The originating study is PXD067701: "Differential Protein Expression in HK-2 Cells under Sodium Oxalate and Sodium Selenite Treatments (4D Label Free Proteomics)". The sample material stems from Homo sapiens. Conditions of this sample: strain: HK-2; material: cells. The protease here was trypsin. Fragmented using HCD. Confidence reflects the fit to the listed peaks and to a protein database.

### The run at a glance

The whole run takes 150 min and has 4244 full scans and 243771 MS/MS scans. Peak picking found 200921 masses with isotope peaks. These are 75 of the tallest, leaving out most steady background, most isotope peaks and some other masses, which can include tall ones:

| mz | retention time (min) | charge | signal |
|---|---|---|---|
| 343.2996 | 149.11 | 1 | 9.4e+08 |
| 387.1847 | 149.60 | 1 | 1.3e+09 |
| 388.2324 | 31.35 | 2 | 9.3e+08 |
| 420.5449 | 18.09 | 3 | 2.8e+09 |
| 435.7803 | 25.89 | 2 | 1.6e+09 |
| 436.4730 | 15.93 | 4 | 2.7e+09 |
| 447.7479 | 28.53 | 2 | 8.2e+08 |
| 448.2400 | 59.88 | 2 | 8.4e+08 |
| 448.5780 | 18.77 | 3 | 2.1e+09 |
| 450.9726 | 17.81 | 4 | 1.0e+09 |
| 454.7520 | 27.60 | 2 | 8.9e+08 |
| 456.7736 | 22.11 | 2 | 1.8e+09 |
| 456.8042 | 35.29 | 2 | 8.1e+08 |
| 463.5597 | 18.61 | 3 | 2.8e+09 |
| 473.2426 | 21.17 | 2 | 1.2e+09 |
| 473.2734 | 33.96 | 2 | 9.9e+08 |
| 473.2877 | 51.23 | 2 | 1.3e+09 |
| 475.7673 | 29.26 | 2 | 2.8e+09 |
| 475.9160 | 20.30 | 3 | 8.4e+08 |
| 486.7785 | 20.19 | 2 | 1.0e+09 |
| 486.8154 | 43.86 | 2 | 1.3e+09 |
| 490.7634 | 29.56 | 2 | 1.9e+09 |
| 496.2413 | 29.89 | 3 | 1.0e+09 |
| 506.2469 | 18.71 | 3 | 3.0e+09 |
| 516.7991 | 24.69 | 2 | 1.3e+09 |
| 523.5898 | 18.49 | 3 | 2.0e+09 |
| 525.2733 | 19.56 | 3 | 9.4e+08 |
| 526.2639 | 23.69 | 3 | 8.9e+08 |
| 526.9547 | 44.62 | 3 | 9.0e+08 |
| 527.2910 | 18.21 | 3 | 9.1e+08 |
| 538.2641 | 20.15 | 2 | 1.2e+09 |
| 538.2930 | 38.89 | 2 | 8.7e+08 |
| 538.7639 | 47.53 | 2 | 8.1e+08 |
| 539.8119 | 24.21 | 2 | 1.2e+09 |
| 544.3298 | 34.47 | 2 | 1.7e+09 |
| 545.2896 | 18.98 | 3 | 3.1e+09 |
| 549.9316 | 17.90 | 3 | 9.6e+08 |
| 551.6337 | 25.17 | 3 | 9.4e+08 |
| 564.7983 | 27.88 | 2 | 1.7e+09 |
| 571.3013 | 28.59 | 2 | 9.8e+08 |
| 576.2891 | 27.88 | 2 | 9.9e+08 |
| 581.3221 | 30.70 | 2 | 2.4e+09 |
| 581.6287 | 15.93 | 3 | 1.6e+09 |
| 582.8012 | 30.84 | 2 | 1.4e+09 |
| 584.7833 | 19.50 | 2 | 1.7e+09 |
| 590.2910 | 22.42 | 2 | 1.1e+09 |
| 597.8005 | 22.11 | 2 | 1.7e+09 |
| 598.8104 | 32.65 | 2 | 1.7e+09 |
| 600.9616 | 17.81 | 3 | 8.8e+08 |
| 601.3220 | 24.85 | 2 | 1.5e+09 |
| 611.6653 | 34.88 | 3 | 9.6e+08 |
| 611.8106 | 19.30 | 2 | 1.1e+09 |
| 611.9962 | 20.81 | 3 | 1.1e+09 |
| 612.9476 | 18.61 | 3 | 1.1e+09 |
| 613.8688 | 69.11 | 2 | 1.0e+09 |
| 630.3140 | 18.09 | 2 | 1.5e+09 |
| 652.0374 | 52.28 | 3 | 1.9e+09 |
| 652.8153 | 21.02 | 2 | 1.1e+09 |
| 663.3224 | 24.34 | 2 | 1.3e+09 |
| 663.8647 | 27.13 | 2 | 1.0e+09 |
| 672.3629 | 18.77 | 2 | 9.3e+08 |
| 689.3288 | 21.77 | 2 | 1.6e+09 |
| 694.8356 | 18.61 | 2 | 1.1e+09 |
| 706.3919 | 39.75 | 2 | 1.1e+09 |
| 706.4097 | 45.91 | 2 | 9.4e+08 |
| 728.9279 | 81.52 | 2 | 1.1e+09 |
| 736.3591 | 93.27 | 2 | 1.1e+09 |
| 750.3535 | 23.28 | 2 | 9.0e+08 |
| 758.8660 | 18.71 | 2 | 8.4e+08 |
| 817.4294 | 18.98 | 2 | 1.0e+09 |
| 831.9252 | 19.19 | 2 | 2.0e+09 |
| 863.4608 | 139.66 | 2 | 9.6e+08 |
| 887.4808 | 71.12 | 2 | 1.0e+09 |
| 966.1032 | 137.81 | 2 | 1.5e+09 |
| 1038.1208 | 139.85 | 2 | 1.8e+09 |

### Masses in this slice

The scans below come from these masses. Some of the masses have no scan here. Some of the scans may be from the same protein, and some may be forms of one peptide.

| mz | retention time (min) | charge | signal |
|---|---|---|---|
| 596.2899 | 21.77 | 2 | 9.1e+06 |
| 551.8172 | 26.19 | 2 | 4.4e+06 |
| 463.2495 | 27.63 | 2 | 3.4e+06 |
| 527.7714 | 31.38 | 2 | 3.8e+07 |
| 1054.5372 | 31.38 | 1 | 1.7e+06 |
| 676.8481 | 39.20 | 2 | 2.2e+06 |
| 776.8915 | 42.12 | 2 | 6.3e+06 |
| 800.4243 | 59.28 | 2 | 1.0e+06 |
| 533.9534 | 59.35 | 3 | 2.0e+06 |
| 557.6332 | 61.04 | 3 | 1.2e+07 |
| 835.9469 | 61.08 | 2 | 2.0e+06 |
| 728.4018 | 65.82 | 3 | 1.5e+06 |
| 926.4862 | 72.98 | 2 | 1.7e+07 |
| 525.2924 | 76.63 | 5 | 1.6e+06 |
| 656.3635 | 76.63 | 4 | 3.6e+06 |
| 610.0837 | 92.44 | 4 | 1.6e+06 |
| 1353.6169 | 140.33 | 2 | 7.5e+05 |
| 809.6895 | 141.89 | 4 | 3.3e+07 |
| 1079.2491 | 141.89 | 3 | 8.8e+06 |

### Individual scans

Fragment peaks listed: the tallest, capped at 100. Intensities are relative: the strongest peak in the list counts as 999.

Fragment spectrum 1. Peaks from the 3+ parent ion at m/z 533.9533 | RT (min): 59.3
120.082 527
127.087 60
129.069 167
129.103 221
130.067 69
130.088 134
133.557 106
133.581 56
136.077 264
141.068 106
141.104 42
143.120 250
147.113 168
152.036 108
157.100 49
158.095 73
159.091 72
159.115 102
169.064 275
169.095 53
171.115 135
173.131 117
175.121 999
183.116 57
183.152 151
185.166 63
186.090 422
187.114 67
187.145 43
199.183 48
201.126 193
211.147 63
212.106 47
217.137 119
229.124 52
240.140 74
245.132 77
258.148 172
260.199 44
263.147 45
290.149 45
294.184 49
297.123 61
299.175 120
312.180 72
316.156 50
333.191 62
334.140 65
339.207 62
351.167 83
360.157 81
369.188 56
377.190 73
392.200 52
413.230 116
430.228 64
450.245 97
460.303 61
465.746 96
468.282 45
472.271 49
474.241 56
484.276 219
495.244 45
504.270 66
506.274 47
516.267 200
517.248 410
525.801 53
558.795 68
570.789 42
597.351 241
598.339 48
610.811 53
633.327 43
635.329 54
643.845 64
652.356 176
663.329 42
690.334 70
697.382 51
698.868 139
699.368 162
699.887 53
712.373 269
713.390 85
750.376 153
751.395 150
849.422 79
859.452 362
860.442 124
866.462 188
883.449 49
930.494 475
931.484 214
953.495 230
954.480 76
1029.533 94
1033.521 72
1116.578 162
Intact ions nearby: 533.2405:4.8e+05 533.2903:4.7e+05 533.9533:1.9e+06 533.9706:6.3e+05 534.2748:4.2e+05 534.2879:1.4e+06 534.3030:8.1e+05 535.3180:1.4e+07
Assigned peaks:
y1	175.121
y2	312.180
y3	413.230
y4	484.276
y5	597.351
y5^2+	299.175
y6	712.373
y7	859.452
y7^2+	430.228
y8	930.494
y8^2+	465.746
y9	1029.533
y10^2+	558.795
y12^2+	643.845
b2	186.090
b11	1116.578
y9-18^2+	506.274
y12-17^2+	635.329
y13-18^2+	698.868
y13-17^2+	699.368
b2-17	169.064
b3-17	297.123
b7-18	652.356
a2	158.095
internal GLS	258.148
internal AFD	334.140
imm(F)	120.082
Proposed peptide: GQQGLSVAFDLATHR (confident)
From: Methylmalonyl-CoA mutase, mitochondrial (MMUT, P22033)

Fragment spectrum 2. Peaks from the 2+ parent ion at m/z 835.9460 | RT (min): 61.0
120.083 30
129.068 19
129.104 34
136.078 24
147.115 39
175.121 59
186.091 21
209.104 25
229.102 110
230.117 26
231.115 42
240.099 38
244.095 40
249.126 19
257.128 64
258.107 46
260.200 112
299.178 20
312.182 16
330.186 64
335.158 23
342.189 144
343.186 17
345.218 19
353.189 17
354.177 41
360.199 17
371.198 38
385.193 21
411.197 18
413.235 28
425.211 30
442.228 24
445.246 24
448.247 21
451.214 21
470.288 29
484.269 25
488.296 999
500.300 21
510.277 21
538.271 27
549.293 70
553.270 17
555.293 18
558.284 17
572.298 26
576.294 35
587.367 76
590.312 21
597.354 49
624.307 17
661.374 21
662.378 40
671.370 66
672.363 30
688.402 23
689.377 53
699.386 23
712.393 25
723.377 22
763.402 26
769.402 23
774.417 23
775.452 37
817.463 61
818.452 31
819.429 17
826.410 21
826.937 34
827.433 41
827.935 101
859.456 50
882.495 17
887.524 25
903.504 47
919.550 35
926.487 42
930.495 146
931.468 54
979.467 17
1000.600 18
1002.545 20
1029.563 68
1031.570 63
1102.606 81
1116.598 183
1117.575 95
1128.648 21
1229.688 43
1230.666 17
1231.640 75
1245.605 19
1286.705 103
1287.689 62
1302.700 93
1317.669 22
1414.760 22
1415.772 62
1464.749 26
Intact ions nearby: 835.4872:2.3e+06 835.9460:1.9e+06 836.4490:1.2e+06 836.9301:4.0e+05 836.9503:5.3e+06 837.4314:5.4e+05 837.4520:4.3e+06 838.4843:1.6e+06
Against scan 1, the neutral mass is about 71.04 Da heavier. Recurring here: scan 1's y1, y2, y3, y4, y5, y7 and y8. Moved by the same mass: scan 1's b2 to 257.128 (b3 here).
Assigned peaks:
y1	175.121
y2	312.182
y3	413.235
y4	484.269
y5	597.354
y7	859.456
y8	930.495
y9	1029.563
y10	1116.598
y11	1229.688
y12	1286.705
y13	1414.760
b2	129.068
b3	257.128
b4	385.193
b6	555.293
y14-17^2+	763.402
b3-17	240.099
b6-17	538.271
precursor-18^2+	826.937
precursor-17^2+	827.433
internal QGL	299.178
imm(F)	120.083
Proposed peptide: AGQQGLSVAFDLATHR (confident)
From: Methylmalonyl-CoA mutase, mitochondrial (MMUT, P22033)

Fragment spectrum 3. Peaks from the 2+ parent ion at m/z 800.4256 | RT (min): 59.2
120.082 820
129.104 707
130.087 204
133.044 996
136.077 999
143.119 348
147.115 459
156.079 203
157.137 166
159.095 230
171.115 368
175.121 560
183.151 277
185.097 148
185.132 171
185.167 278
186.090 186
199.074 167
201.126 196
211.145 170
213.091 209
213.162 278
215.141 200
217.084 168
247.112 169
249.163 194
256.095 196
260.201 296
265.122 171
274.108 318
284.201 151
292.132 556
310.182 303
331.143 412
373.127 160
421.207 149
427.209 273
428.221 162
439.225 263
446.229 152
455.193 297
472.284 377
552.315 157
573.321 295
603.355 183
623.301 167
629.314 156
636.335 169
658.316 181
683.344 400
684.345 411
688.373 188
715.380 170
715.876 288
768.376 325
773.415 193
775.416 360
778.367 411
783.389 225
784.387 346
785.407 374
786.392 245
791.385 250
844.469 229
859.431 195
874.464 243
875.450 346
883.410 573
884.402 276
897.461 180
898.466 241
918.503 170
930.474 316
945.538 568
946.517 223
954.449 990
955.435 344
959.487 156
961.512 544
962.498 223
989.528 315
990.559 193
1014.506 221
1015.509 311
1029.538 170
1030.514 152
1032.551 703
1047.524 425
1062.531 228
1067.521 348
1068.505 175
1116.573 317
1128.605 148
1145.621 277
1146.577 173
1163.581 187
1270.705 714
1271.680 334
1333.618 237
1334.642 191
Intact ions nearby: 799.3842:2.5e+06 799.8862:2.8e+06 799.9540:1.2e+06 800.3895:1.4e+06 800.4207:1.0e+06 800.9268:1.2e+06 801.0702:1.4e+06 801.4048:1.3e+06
Assigned peaks:
y1	175.121
y7	859.431
y8	930.474
y9	1029.538
b2	186.090
b11	1116.573
imm(F)	120.082
Proposed peptide: GQQGLSVAFDLATHR (doubtful)
From: Methylmalonyl-CoA mutase, mitochondrial (MMUT, P22033), if the peptide is right

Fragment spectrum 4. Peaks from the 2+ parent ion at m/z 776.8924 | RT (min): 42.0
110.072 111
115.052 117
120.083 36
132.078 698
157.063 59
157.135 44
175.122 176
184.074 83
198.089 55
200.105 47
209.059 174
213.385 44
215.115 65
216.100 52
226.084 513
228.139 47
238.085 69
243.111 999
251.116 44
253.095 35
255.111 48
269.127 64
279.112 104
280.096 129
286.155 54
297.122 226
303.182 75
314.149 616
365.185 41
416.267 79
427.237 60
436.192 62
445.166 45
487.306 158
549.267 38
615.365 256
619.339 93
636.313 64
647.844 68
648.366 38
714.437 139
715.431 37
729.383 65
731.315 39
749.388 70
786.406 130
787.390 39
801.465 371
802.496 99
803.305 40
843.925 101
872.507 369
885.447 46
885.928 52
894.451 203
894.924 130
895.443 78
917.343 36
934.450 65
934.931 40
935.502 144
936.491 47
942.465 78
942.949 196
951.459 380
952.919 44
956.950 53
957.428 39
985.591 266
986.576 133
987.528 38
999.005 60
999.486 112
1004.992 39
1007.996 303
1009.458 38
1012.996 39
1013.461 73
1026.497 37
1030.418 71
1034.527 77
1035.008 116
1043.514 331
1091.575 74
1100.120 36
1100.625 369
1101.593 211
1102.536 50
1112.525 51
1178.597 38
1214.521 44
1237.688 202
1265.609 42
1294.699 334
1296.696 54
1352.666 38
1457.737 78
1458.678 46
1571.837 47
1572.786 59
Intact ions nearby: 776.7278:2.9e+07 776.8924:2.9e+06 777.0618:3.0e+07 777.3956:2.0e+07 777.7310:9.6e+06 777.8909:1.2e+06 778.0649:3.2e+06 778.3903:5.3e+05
Assigned peaks:
y3	436.192
y4	549.267
y5	636.313
y6	749.388
y8	935.502
y10	1091.575
y11	1178.597
y13	1352.666
Proposed peptide: EASSSGVSVLSLC[Carbamidomethyl]EK (tentative)
From: Proliferation-associated protein 2G4 (PA2G4, Q9UQ80), if the peptide is right

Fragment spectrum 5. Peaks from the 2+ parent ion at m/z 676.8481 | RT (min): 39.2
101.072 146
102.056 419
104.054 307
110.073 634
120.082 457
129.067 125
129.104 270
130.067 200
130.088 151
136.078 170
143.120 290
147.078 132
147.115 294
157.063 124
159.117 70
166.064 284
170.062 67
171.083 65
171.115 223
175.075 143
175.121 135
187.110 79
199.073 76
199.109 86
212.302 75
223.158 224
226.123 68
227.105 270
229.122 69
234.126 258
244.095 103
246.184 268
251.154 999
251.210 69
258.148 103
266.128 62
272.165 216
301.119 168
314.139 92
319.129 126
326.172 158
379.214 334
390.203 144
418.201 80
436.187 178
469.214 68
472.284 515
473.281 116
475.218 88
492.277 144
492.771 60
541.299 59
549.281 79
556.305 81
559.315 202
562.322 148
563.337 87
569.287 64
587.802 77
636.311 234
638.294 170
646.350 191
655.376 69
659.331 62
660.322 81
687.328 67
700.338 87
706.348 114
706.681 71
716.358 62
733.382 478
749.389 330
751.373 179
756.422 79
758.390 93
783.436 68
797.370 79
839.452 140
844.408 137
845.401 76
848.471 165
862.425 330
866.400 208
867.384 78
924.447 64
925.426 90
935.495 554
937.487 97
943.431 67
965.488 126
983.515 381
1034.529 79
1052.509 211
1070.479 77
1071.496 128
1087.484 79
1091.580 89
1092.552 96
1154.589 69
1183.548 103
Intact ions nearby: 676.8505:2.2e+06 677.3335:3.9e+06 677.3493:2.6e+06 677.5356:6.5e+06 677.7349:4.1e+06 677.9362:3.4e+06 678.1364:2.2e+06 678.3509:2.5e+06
Assigned peaks:
y1	147.115
y3	436.187
y4	549.281
y5	636.311
y6	749.389
y7	848.471
y8	935.495
y10	1091.580
b2	175.075
b4	319.129
b5	418.201
y1-18	129.104
y1-17	130.088
y2-18	258.148
b2-18	157.063
b3-18	244.095
b4-18	301.119
a2	147.078
a5	390.203
imm(E)	102.056
Proposed peptide: SSSGVSVLSLC[Carbamidomethyl]EK (confident)
From: Proliferation-associated protein 2G4 (PA2G4, Q9UQ80)

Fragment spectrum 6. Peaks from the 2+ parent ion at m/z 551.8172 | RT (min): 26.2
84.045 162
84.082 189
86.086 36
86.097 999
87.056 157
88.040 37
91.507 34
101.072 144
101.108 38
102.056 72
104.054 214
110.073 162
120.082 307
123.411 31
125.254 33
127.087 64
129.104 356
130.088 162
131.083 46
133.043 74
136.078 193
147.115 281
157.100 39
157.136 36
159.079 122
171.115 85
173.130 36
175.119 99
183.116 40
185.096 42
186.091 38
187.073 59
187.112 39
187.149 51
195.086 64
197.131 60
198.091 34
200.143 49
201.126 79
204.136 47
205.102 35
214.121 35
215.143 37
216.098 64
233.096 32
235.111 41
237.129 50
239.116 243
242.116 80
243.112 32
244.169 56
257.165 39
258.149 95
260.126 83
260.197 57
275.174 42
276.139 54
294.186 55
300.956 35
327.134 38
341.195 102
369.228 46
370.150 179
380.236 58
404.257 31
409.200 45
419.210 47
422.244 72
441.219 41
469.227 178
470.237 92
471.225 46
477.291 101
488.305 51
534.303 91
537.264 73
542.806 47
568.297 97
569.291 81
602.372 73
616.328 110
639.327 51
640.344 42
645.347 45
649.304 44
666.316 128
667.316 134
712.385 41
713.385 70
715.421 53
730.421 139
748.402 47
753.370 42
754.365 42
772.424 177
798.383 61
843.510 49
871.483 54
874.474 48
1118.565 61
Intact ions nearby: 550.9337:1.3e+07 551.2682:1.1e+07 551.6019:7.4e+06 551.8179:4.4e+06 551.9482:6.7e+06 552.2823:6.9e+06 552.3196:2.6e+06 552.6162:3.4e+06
Assigned peaks:
y1	147.115
y2	260.197
y4	488.305
y6	730.421
y7	843.510
y7^2+	422.244
b2	159.079
b3	260.126
y1-18	129.104
y1-17	130.088
y6-18	712.385
y6-17	713.385
b3-18	242.116
a2	131.083
precursor-18^2+	542.806
internal IQND	471.225
imm(Q-17)	84.045
imm(K-17)	84.082
imm(L/I)	86.097
imm(N)	87.056
imm(D)	88.040
imm(Q)	101.072
imm(K)	101.108
Proposed peptide: TGTIQNDILK (confident)
From: Methylmalonyl-CoA mutase, mitochondrial (MMUT, P22033)

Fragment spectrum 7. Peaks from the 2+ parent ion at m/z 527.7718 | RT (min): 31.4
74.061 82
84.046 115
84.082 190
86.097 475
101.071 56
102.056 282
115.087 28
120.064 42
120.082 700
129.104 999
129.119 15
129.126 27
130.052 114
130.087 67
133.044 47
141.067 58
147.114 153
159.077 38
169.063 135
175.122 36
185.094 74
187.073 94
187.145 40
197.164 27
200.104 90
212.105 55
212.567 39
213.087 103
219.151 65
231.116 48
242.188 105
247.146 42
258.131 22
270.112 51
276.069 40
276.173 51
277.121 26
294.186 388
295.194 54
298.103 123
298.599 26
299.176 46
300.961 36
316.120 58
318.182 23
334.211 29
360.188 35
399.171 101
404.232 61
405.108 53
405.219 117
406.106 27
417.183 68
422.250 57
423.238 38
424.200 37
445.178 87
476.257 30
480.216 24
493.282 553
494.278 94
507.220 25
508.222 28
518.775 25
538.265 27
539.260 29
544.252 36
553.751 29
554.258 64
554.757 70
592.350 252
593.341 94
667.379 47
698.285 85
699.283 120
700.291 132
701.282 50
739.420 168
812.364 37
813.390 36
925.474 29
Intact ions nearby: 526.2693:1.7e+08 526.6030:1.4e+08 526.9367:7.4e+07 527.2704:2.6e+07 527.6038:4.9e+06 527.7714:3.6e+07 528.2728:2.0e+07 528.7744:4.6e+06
Assigned peaks:
y1	147.114
y2	294.186
y4	493.282
y4^2+	247.146
y5	592.350
y6	739.420
b2	187.073
b3	316.120
y1-18	129.104
y1-17	130.087
y2-18	276.173
y3-18	404.232
y3-17	405.219
y4-17	476.257
b2-18	169.063
b3-18	298.103
b4-18	445.178
a1	102.056
a2	159.077
internal VAQ	299.176
internal FVA	318.182
imm(E-18)	84.046
imm(K-17)	84.082
imm(Q)	101.071
imm(F)	120.082
Proposed peptide: EGEFVAQFK (confident)
From: Proliferation-associated protein 2G4 (PA2G4, Q9UQ80)

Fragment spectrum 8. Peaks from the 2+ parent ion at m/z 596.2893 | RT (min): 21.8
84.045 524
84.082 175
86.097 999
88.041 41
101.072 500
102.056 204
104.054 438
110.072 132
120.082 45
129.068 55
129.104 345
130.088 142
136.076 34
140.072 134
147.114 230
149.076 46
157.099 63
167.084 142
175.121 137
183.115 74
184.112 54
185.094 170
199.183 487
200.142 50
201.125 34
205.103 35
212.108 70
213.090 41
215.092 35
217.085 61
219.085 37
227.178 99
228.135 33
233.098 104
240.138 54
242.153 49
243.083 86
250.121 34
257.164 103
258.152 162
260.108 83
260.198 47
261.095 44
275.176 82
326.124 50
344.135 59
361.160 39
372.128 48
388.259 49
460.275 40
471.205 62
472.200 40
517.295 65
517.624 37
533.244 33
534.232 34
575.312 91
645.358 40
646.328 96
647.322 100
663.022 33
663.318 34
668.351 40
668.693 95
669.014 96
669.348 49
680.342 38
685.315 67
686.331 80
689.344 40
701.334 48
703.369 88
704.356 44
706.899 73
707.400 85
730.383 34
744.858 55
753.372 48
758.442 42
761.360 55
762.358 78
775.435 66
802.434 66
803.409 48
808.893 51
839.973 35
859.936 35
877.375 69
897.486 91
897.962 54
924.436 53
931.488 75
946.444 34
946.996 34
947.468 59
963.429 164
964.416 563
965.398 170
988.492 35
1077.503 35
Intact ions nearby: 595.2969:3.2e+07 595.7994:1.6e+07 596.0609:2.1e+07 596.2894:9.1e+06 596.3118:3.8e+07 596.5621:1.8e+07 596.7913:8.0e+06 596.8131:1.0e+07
Assigned peaks:
y1	147.114
y2	260.198
y4	460.275
y5	575.312
y6	703.369
y7	802.434
y8	931.488
b2	261.095
y1-18	129.104
y1-17	130.088
y6-17	686.331
b2-18	243.083
b3-18	372.128
a1	102.056
a2	233.098
imm(E-18)	84.045
imm(K-17)	84.082
imm(L/I)	86.097
imm(D)	88.041
imm(Q)	101.072
imm(M)	104.054
Proposed peptide: EMEVQDAELK (fairly confident)
From: Proliferation-associated protein 2G4 (PA2G4, Q9UQ80)

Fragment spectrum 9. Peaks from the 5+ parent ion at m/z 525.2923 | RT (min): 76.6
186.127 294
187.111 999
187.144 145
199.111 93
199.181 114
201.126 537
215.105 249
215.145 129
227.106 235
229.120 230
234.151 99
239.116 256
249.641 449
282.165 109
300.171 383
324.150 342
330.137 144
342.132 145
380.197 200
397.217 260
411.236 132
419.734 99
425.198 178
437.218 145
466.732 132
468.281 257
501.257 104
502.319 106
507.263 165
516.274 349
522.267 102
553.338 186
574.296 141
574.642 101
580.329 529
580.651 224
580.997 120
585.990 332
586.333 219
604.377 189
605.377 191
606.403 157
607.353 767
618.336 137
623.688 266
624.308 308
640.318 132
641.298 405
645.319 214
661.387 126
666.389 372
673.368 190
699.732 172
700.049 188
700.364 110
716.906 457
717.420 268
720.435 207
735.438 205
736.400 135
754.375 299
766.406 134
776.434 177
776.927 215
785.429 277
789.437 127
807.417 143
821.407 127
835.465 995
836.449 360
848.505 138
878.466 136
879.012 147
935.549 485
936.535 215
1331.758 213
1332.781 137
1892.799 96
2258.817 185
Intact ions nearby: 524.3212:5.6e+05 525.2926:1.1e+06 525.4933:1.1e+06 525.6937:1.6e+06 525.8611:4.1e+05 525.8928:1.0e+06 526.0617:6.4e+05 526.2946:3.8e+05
Assigned peaks:
y5	607.353
y6	735.438
y8	935.549
y8^2+	468.281
y10^2+	553.338
y12	1331.758
y12^2+	666.389
y13^2+	716.906
y14^2+	785.429
y15^2+	878.466
y15^3+	585.990
y16^3+	623.688
y17^3+	661.387
b2	186.127
b3	300.171
b4	397.217
b4^2+	199.111
b6	641.298
b7	754.375
y6-18	717.420
y14-18^2+	776.434
y14-17^2+	776.927
b4-17	380.197
internal PED	342.132
Proposed peptide: GKNPEDLIWHTPEGISIKPLYSK (confident)
From: Methylmalonyl-CoA mutase, mitochondrial (MMUT, P22033)

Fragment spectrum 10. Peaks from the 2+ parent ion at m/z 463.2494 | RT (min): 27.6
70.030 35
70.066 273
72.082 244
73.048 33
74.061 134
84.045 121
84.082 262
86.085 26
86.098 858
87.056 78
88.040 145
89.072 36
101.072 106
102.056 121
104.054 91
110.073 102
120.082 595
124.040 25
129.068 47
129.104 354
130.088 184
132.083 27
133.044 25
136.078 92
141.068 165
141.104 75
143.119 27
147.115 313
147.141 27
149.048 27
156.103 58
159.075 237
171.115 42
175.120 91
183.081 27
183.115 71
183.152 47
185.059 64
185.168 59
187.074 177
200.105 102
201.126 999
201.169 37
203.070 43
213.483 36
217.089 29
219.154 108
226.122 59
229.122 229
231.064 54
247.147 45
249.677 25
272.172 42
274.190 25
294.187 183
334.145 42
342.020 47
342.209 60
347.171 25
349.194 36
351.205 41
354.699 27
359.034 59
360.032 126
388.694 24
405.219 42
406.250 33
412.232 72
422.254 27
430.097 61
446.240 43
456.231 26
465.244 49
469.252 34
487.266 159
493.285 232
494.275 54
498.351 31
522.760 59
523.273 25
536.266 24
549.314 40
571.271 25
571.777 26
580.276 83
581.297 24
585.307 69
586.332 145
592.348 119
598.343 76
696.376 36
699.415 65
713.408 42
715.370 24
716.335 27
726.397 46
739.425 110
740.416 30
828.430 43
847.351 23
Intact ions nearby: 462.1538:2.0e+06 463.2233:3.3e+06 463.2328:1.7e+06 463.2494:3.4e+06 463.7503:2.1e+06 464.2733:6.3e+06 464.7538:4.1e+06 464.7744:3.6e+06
Against scan 7, the neutral mass is about 129.04 Da lighter. The peaks in common include that scan's y1, y2, y4, y4^2+, y5 and y6. Shifted by that mass: scan 7's b3 to 187.074 (b2 here).
Assigned peaks:
y1	147.115
y2	294.187
y4	493.285
y4^2+	247.147
y5	592.348
y6	739.425
b2	187.074
b3	334.145
y1-18	129.104
y1-17	130.088
y3-17	405.219
imm(V)	72.082
imm(E-18)	84.045
imm(K-17)	84.082
imm(Q)	101.072
imm(E)	102.056
imm(F)	120.082
Proposed peptide: GEFVAQFK (fairly confident)
From: Proliferation-associated protein 2G4 (PA2G4, Q9UQ80)

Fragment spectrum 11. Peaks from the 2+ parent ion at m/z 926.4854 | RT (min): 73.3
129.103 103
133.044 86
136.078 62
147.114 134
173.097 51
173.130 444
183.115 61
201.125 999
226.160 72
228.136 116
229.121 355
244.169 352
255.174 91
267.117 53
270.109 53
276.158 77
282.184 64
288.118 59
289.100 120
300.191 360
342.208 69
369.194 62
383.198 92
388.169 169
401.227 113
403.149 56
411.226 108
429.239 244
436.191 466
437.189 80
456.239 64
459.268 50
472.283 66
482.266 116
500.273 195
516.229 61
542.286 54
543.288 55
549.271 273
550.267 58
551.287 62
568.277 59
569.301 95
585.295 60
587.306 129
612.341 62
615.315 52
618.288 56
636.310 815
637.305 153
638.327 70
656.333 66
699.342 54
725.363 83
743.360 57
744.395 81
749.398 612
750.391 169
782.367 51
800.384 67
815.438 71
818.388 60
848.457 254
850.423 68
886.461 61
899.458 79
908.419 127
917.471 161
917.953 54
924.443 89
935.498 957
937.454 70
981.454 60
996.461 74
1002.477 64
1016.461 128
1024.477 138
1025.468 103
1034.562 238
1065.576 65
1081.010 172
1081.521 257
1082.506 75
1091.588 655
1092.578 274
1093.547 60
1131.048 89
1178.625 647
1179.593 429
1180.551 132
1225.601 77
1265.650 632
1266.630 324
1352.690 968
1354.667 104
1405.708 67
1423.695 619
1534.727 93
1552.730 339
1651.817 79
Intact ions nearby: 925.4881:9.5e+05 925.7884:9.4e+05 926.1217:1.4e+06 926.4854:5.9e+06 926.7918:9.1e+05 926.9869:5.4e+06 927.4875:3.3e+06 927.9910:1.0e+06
Compared with scan 5, the neutral mass is about 499.27 Da heavier. Recurring here: scan 5's y1, y3, y4, y5, y6, y7, y8 and y10. Shifted by that mass: that scan's b4 to 818.388 (b9 here), b5 to 917.471 (b10 here).
Assigned peaks:
y1	147.114
y2	276.158
y3	436.191
y4	549.271
y5	636.310
y6	749.398
y7	848.457
y8	935.498
y9	1034.562
y10	1091.588
y11	1178.625
y12	1265.650
y13	1352.690
y14	1423.695
y15	1552.730
y16	1651.817
b2	201.125
b3	300.191
b4	429.239
b5	500.273
b6	587.306
b9	818.388
b10	917.471
y1-18	129.103
y5-18	618.288
y14-18	1405.708
y15-18	1534.727
b2-18	183.115
b3-18	282.184
b4-18	411.226
b5-18	482.266
b6-18	569.301
b7-18	656.333
b8-18	743.360
b9-18	800.384
b10-18	899.458
a2	173.130
a5	472.283
precursor-17^2+	917.953
internal VE	229.121
imm(C(cam))	133.044
Proposed peptide: SLVEASSSGVSVLSLC[Carbamidomethyl]EK (confident)
From: Proliferation-associated protein 2G4 (PA2G4, Q9UQ80)

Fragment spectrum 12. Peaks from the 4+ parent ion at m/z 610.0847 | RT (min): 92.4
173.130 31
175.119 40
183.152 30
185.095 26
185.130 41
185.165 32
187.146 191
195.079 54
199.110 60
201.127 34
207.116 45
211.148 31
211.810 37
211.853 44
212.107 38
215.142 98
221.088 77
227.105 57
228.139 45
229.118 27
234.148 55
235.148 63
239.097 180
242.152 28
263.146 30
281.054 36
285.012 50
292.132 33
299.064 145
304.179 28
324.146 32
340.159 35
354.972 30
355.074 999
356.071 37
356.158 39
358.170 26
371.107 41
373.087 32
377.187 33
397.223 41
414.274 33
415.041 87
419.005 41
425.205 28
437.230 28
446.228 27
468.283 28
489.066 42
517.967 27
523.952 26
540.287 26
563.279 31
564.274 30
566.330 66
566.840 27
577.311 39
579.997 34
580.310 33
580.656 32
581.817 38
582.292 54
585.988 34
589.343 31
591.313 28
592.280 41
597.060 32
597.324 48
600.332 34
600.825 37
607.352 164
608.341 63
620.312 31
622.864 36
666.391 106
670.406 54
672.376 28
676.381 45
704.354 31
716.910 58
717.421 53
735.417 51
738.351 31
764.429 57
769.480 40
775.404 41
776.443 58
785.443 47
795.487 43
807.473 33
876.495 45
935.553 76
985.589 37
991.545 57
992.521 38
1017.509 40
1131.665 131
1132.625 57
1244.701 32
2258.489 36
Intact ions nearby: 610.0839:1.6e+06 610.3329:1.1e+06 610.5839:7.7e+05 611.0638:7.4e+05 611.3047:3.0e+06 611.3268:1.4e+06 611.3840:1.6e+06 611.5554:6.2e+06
Against scan 9, this peptide measures about 185.12 Da lighter. Shared peaks include scan 9's y5, y8, y8^2+, y12^2+, y13^2+, y14^2+ and y15^3+. Moved by the same mass: scan 9's b4 to 212.107 (b2 here).
Assigned peaks:
y2	234.148
y3^2+	199.110
y5	607.352
y5^2+	304.179
y8	935.553
y8^2+	468.283
y12^2+	666.391
y13^2+	716.910
y14^2+	785.443
y14^3+	523.952
y15^3+	585.988
y17^2+	991.545
b2	212.107
y5-18	589.343
y6-18	717.421
y14-18^2+	776.443
b2-17	195.079
Proposed peptide: NPEDLIWHTPEGISIKPLYSK (confident)
From: Methylmalonyl-CoA mutase, mitochondrial (MMUT, P22033)

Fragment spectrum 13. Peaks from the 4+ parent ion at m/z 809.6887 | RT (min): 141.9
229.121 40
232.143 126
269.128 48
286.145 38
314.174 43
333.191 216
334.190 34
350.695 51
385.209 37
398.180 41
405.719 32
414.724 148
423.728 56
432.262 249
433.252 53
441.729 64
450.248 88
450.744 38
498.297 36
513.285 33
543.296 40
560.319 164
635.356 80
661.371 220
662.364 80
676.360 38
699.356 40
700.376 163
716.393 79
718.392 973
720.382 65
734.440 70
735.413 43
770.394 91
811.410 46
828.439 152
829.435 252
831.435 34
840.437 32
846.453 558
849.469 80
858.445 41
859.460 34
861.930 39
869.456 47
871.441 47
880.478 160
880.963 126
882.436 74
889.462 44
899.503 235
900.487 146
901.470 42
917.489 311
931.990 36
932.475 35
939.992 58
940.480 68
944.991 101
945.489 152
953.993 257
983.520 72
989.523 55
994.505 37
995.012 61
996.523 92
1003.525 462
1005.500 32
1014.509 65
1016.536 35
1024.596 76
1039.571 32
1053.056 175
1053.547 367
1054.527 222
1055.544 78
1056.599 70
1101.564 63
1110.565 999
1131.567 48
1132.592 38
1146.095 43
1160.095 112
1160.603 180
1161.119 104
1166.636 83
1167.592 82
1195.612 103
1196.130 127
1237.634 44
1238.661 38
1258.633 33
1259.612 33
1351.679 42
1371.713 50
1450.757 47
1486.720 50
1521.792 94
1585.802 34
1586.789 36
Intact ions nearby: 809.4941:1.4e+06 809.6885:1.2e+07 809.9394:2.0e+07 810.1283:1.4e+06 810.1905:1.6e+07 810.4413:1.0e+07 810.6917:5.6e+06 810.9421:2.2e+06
Assigned peaks:
y2	232.143
y3	333.191
y4	432.262
y5	560.319
y6	661.371
y7	718.392
y8	846.453
y8^2+	423.728
y9	917.489
y10	1016.536
y11	1131.567
b2	229.121
b5	498.297
b6	635.356
b8	849.469
b10	1053.547
b11	1166.636
b12	1237.634
b13	1351.679
b13^2+	676.360
b14	1450.757
b15	1521.792
b17^2+	880.478
b18^2+	953.993
b19^2+	1003.525
b20^2+	1053.056
b21^2+	1110.565
b22^2+	1160.095
b23^2+	1195.612
y5-17	543.296
y7-18	700.376
y7-18^2+	350.695
y8-18	828.439
y8-17	829.435
y8-18^2+	414.724
y9-18^2+	450.248
b8-18	831.435
b17-18^2+	871.441
b18-18^2+	944.991
b18-17^2+	945.489
b19-18^2+	994.505
b19-17^2+	995.012
b21-18^2+	1101.564
internal VVD	314.174
internal DLGV	385.209
b22^2+ isotope	1160.603
Proposed peptide: IDLGVHVDGFIANVAHTFVVDVAQGTQVTGR (confident)
From: Proliferation-associated protein 2G4 (PA2G4, Q9UQ80)

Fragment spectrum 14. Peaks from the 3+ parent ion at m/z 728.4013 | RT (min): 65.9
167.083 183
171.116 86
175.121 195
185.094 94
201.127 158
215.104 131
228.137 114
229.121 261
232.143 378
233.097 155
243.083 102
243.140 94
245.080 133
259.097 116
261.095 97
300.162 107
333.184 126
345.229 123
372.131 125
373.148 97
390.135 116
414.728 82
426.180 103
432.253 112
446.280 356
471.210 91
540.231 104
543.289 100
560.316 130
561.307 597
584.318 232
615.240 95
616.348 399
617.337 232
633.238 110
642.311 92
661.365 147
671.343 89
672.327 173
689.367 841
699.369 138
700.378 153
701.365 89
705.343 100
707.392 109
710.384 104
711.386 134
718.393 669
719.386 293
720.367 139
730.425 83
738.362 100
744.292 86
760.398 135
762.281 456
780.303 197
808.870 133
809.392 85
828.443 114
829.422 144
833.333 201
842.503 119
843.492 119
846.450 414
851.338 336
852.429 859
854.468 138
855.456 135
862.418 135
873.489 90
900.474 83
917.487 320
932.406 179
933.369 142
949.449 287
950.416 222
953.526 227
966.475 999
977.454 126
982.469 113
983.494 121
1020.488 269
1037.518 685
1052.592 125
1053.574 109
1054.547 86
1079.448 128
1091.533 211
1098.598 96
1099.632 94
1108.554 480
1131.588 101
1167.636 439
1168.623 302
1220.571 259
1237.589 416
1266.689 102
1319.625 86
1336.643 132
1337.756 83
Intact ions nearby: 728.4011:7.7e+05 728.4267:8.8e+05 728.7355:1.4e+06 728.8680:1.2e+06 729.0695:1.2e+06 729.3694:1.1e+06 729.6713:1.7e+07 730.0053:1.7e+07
Against scan 13, the neutral mass is about 1052.54 Da lighter. The peaks in common include that scan's y3, y4, y5, y6, y7, y8, y9 and y11.
Assigned peaks:
y1	175.121
y2	232.143
y3	333.184
y4	432.253
y5	560.316
y6	661.365
y7	718.393
y8	846.450
y9	917.487
y11	1131.588
b7	707.392
b8	854.468
b9	953.526
b10	1052.592
b11	1167.636
b11^2+	584.318
b12	1266.689
b13	1337.756
y5-17	543.289
y7-18	700.378
y7-17	701.365
y8-18	828.443
y8-17	829.422
y8-18^2+	414.728
y9-17	900.474
b7-18	689.367
Proposed peptide: IANVAHTFVVDVAQGTQVTGR (confident)
From: Proliferation-associated protein 2G4 (PA2G4, Q9UQ80)

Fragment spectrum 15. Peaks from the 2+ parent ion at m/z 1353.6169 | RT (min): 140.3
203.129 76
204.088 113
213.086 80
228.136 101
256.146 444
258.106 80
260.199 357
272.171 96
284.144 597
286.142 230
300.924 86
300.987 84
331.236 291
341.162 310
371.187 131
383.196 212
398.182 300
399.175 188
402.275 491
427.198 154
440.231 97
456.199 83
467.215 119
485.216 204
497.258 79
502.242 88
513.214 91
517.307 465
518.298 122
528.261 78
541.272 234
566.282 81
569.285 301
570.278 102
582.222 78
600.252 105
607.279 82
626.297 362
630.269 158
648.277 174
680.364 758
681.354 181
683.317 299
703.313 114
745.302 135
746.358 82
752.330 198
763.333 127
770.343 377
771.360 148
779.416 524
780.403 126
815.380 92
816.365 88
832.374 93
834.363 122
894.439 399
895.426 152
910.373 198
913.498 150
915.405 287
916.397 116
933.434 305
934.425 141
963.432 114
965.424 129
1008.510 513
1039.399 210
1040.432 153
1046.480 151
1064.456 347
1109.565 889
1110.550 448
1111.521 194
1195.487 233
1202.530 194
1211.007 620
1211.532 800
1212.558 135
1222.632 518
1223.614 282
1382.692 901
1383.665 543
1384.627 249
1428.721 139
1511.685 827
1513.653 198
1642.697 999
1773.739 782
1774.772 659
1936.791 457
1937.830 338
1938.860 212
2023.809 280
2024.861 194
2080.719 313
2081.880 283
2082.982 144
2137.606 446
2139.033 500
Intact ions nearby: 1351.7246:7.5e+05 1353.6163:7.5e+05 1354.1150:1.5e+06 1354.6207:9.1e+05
Assigned peaks:
y2	260.199
y3	331.236
y4	402.275
y5	517.307
y6	680.364
y7	779.416
y8	894.439
y9	1008.510
y10	1109.565
y11	1222.632
y12	1382.692
y13	1511.685
b3	286.142
b4	383.196
b5	569.285
b6	626.297
b7	683.317
b8	770.343
b10	1064.456
b11	1195.487
y21-17^2+	1202.530
b8-18	752.330
b9-18	915.405
internal PWG	341.162
internal PWGG	398.182
internal PWGGS	485.216
internal PWGGSY	648.277
Proposed peptide: VADPWGGSYMMEC[Carbamidomethyl]LTNDVYDAALK (confident)
From: Methylmalonyl-CoA mutase, mitochondrial (MMUT, P22033)

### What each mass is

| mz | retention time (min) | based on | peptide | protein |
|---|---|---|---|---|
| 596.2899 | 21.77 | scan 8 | EMEVQDAELK | PA2G4 |
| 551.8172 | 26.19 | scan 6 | TGTIQNDILK | MMUT |
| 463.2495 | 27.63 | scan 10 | GEFVAQFK | PA2G4 |
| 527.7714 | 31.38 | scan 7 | EGEFVAQFK | PA2G4 |
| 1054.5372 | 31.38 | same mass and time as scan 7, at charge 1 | EGEFVAQFK | PA2G4 |
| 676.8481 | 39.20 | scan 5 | SSSGVSVLSLC[Carbamidomethyl]EK | PA2G4 |
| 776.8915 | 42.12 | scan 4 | EASSSGVSVLSLC[Carbamidomethyl]EK (uncertain) | PA2G4, if the peptide is right |
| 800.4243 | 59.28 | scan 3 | GQQGLSVAFDLATHR (only a guess) | MMUT, if the peptide is right |
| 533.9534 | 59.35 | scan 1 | GQQGLSVAFDLATHR | MMUT |
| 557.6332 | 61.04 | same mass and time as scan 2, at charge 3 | AGQQGLSVAFDLATHR | MMUT |
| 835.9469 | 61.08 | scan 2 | AGQQGLSVAFDLATHR | MMUT |
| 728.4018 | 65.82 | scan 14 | IANVAHTFVVDVAQGTQVTGR | PA2G4 |
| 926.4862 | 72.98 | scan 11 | SLVEASSSGVSVLSLC[Carbamidomethyl]EK | PA2G4 |
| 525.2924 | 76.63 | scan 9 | GKNPEDLIWHTPEGISIKPLYSK | MMUT |
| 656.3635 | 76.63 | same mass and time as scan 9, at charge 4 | GKNPEDLIWHTPEGISIKPLYSK | MMUT |
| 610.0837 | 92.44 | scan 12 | NPEDLIWHTPEGISIKPLYSK | MMUT |
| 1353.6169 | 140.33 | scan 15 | VADPWGGSYMMEC[Carbamidomethyl]LTNDVYDAALK | MMUT |
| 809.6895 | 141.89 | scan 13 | IDLGVHVDGFIANVAHTFVVDVAQGTQVTGR | PA2G4 |
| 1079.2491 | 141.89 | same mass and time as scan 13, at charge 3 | IDLGVHVDGFIANVAHTFVVDVAQGTQVTGR | PA2G4 |

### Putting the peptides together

- Scans 1, 2, 6, 9, 12 and 15: 6 peptides of Methylmalonyl-CoA mutase, mitochondrial (MMUT, P22033). These scans cover residues 53-75, 129-144, 214-223 and 421-444 of its 750 residues. Scan 3 may belong here too.
- Scans 5, 7, 8, 10, 11, 13 and 14: 7 peptides of Proliferation-associated protein 2G4 (PA2G4, Q9UQ80). These scans cover residues 34-51, 108-138, 312-320 and 346-355 of its 394 residues. Scan 4 may belong here too.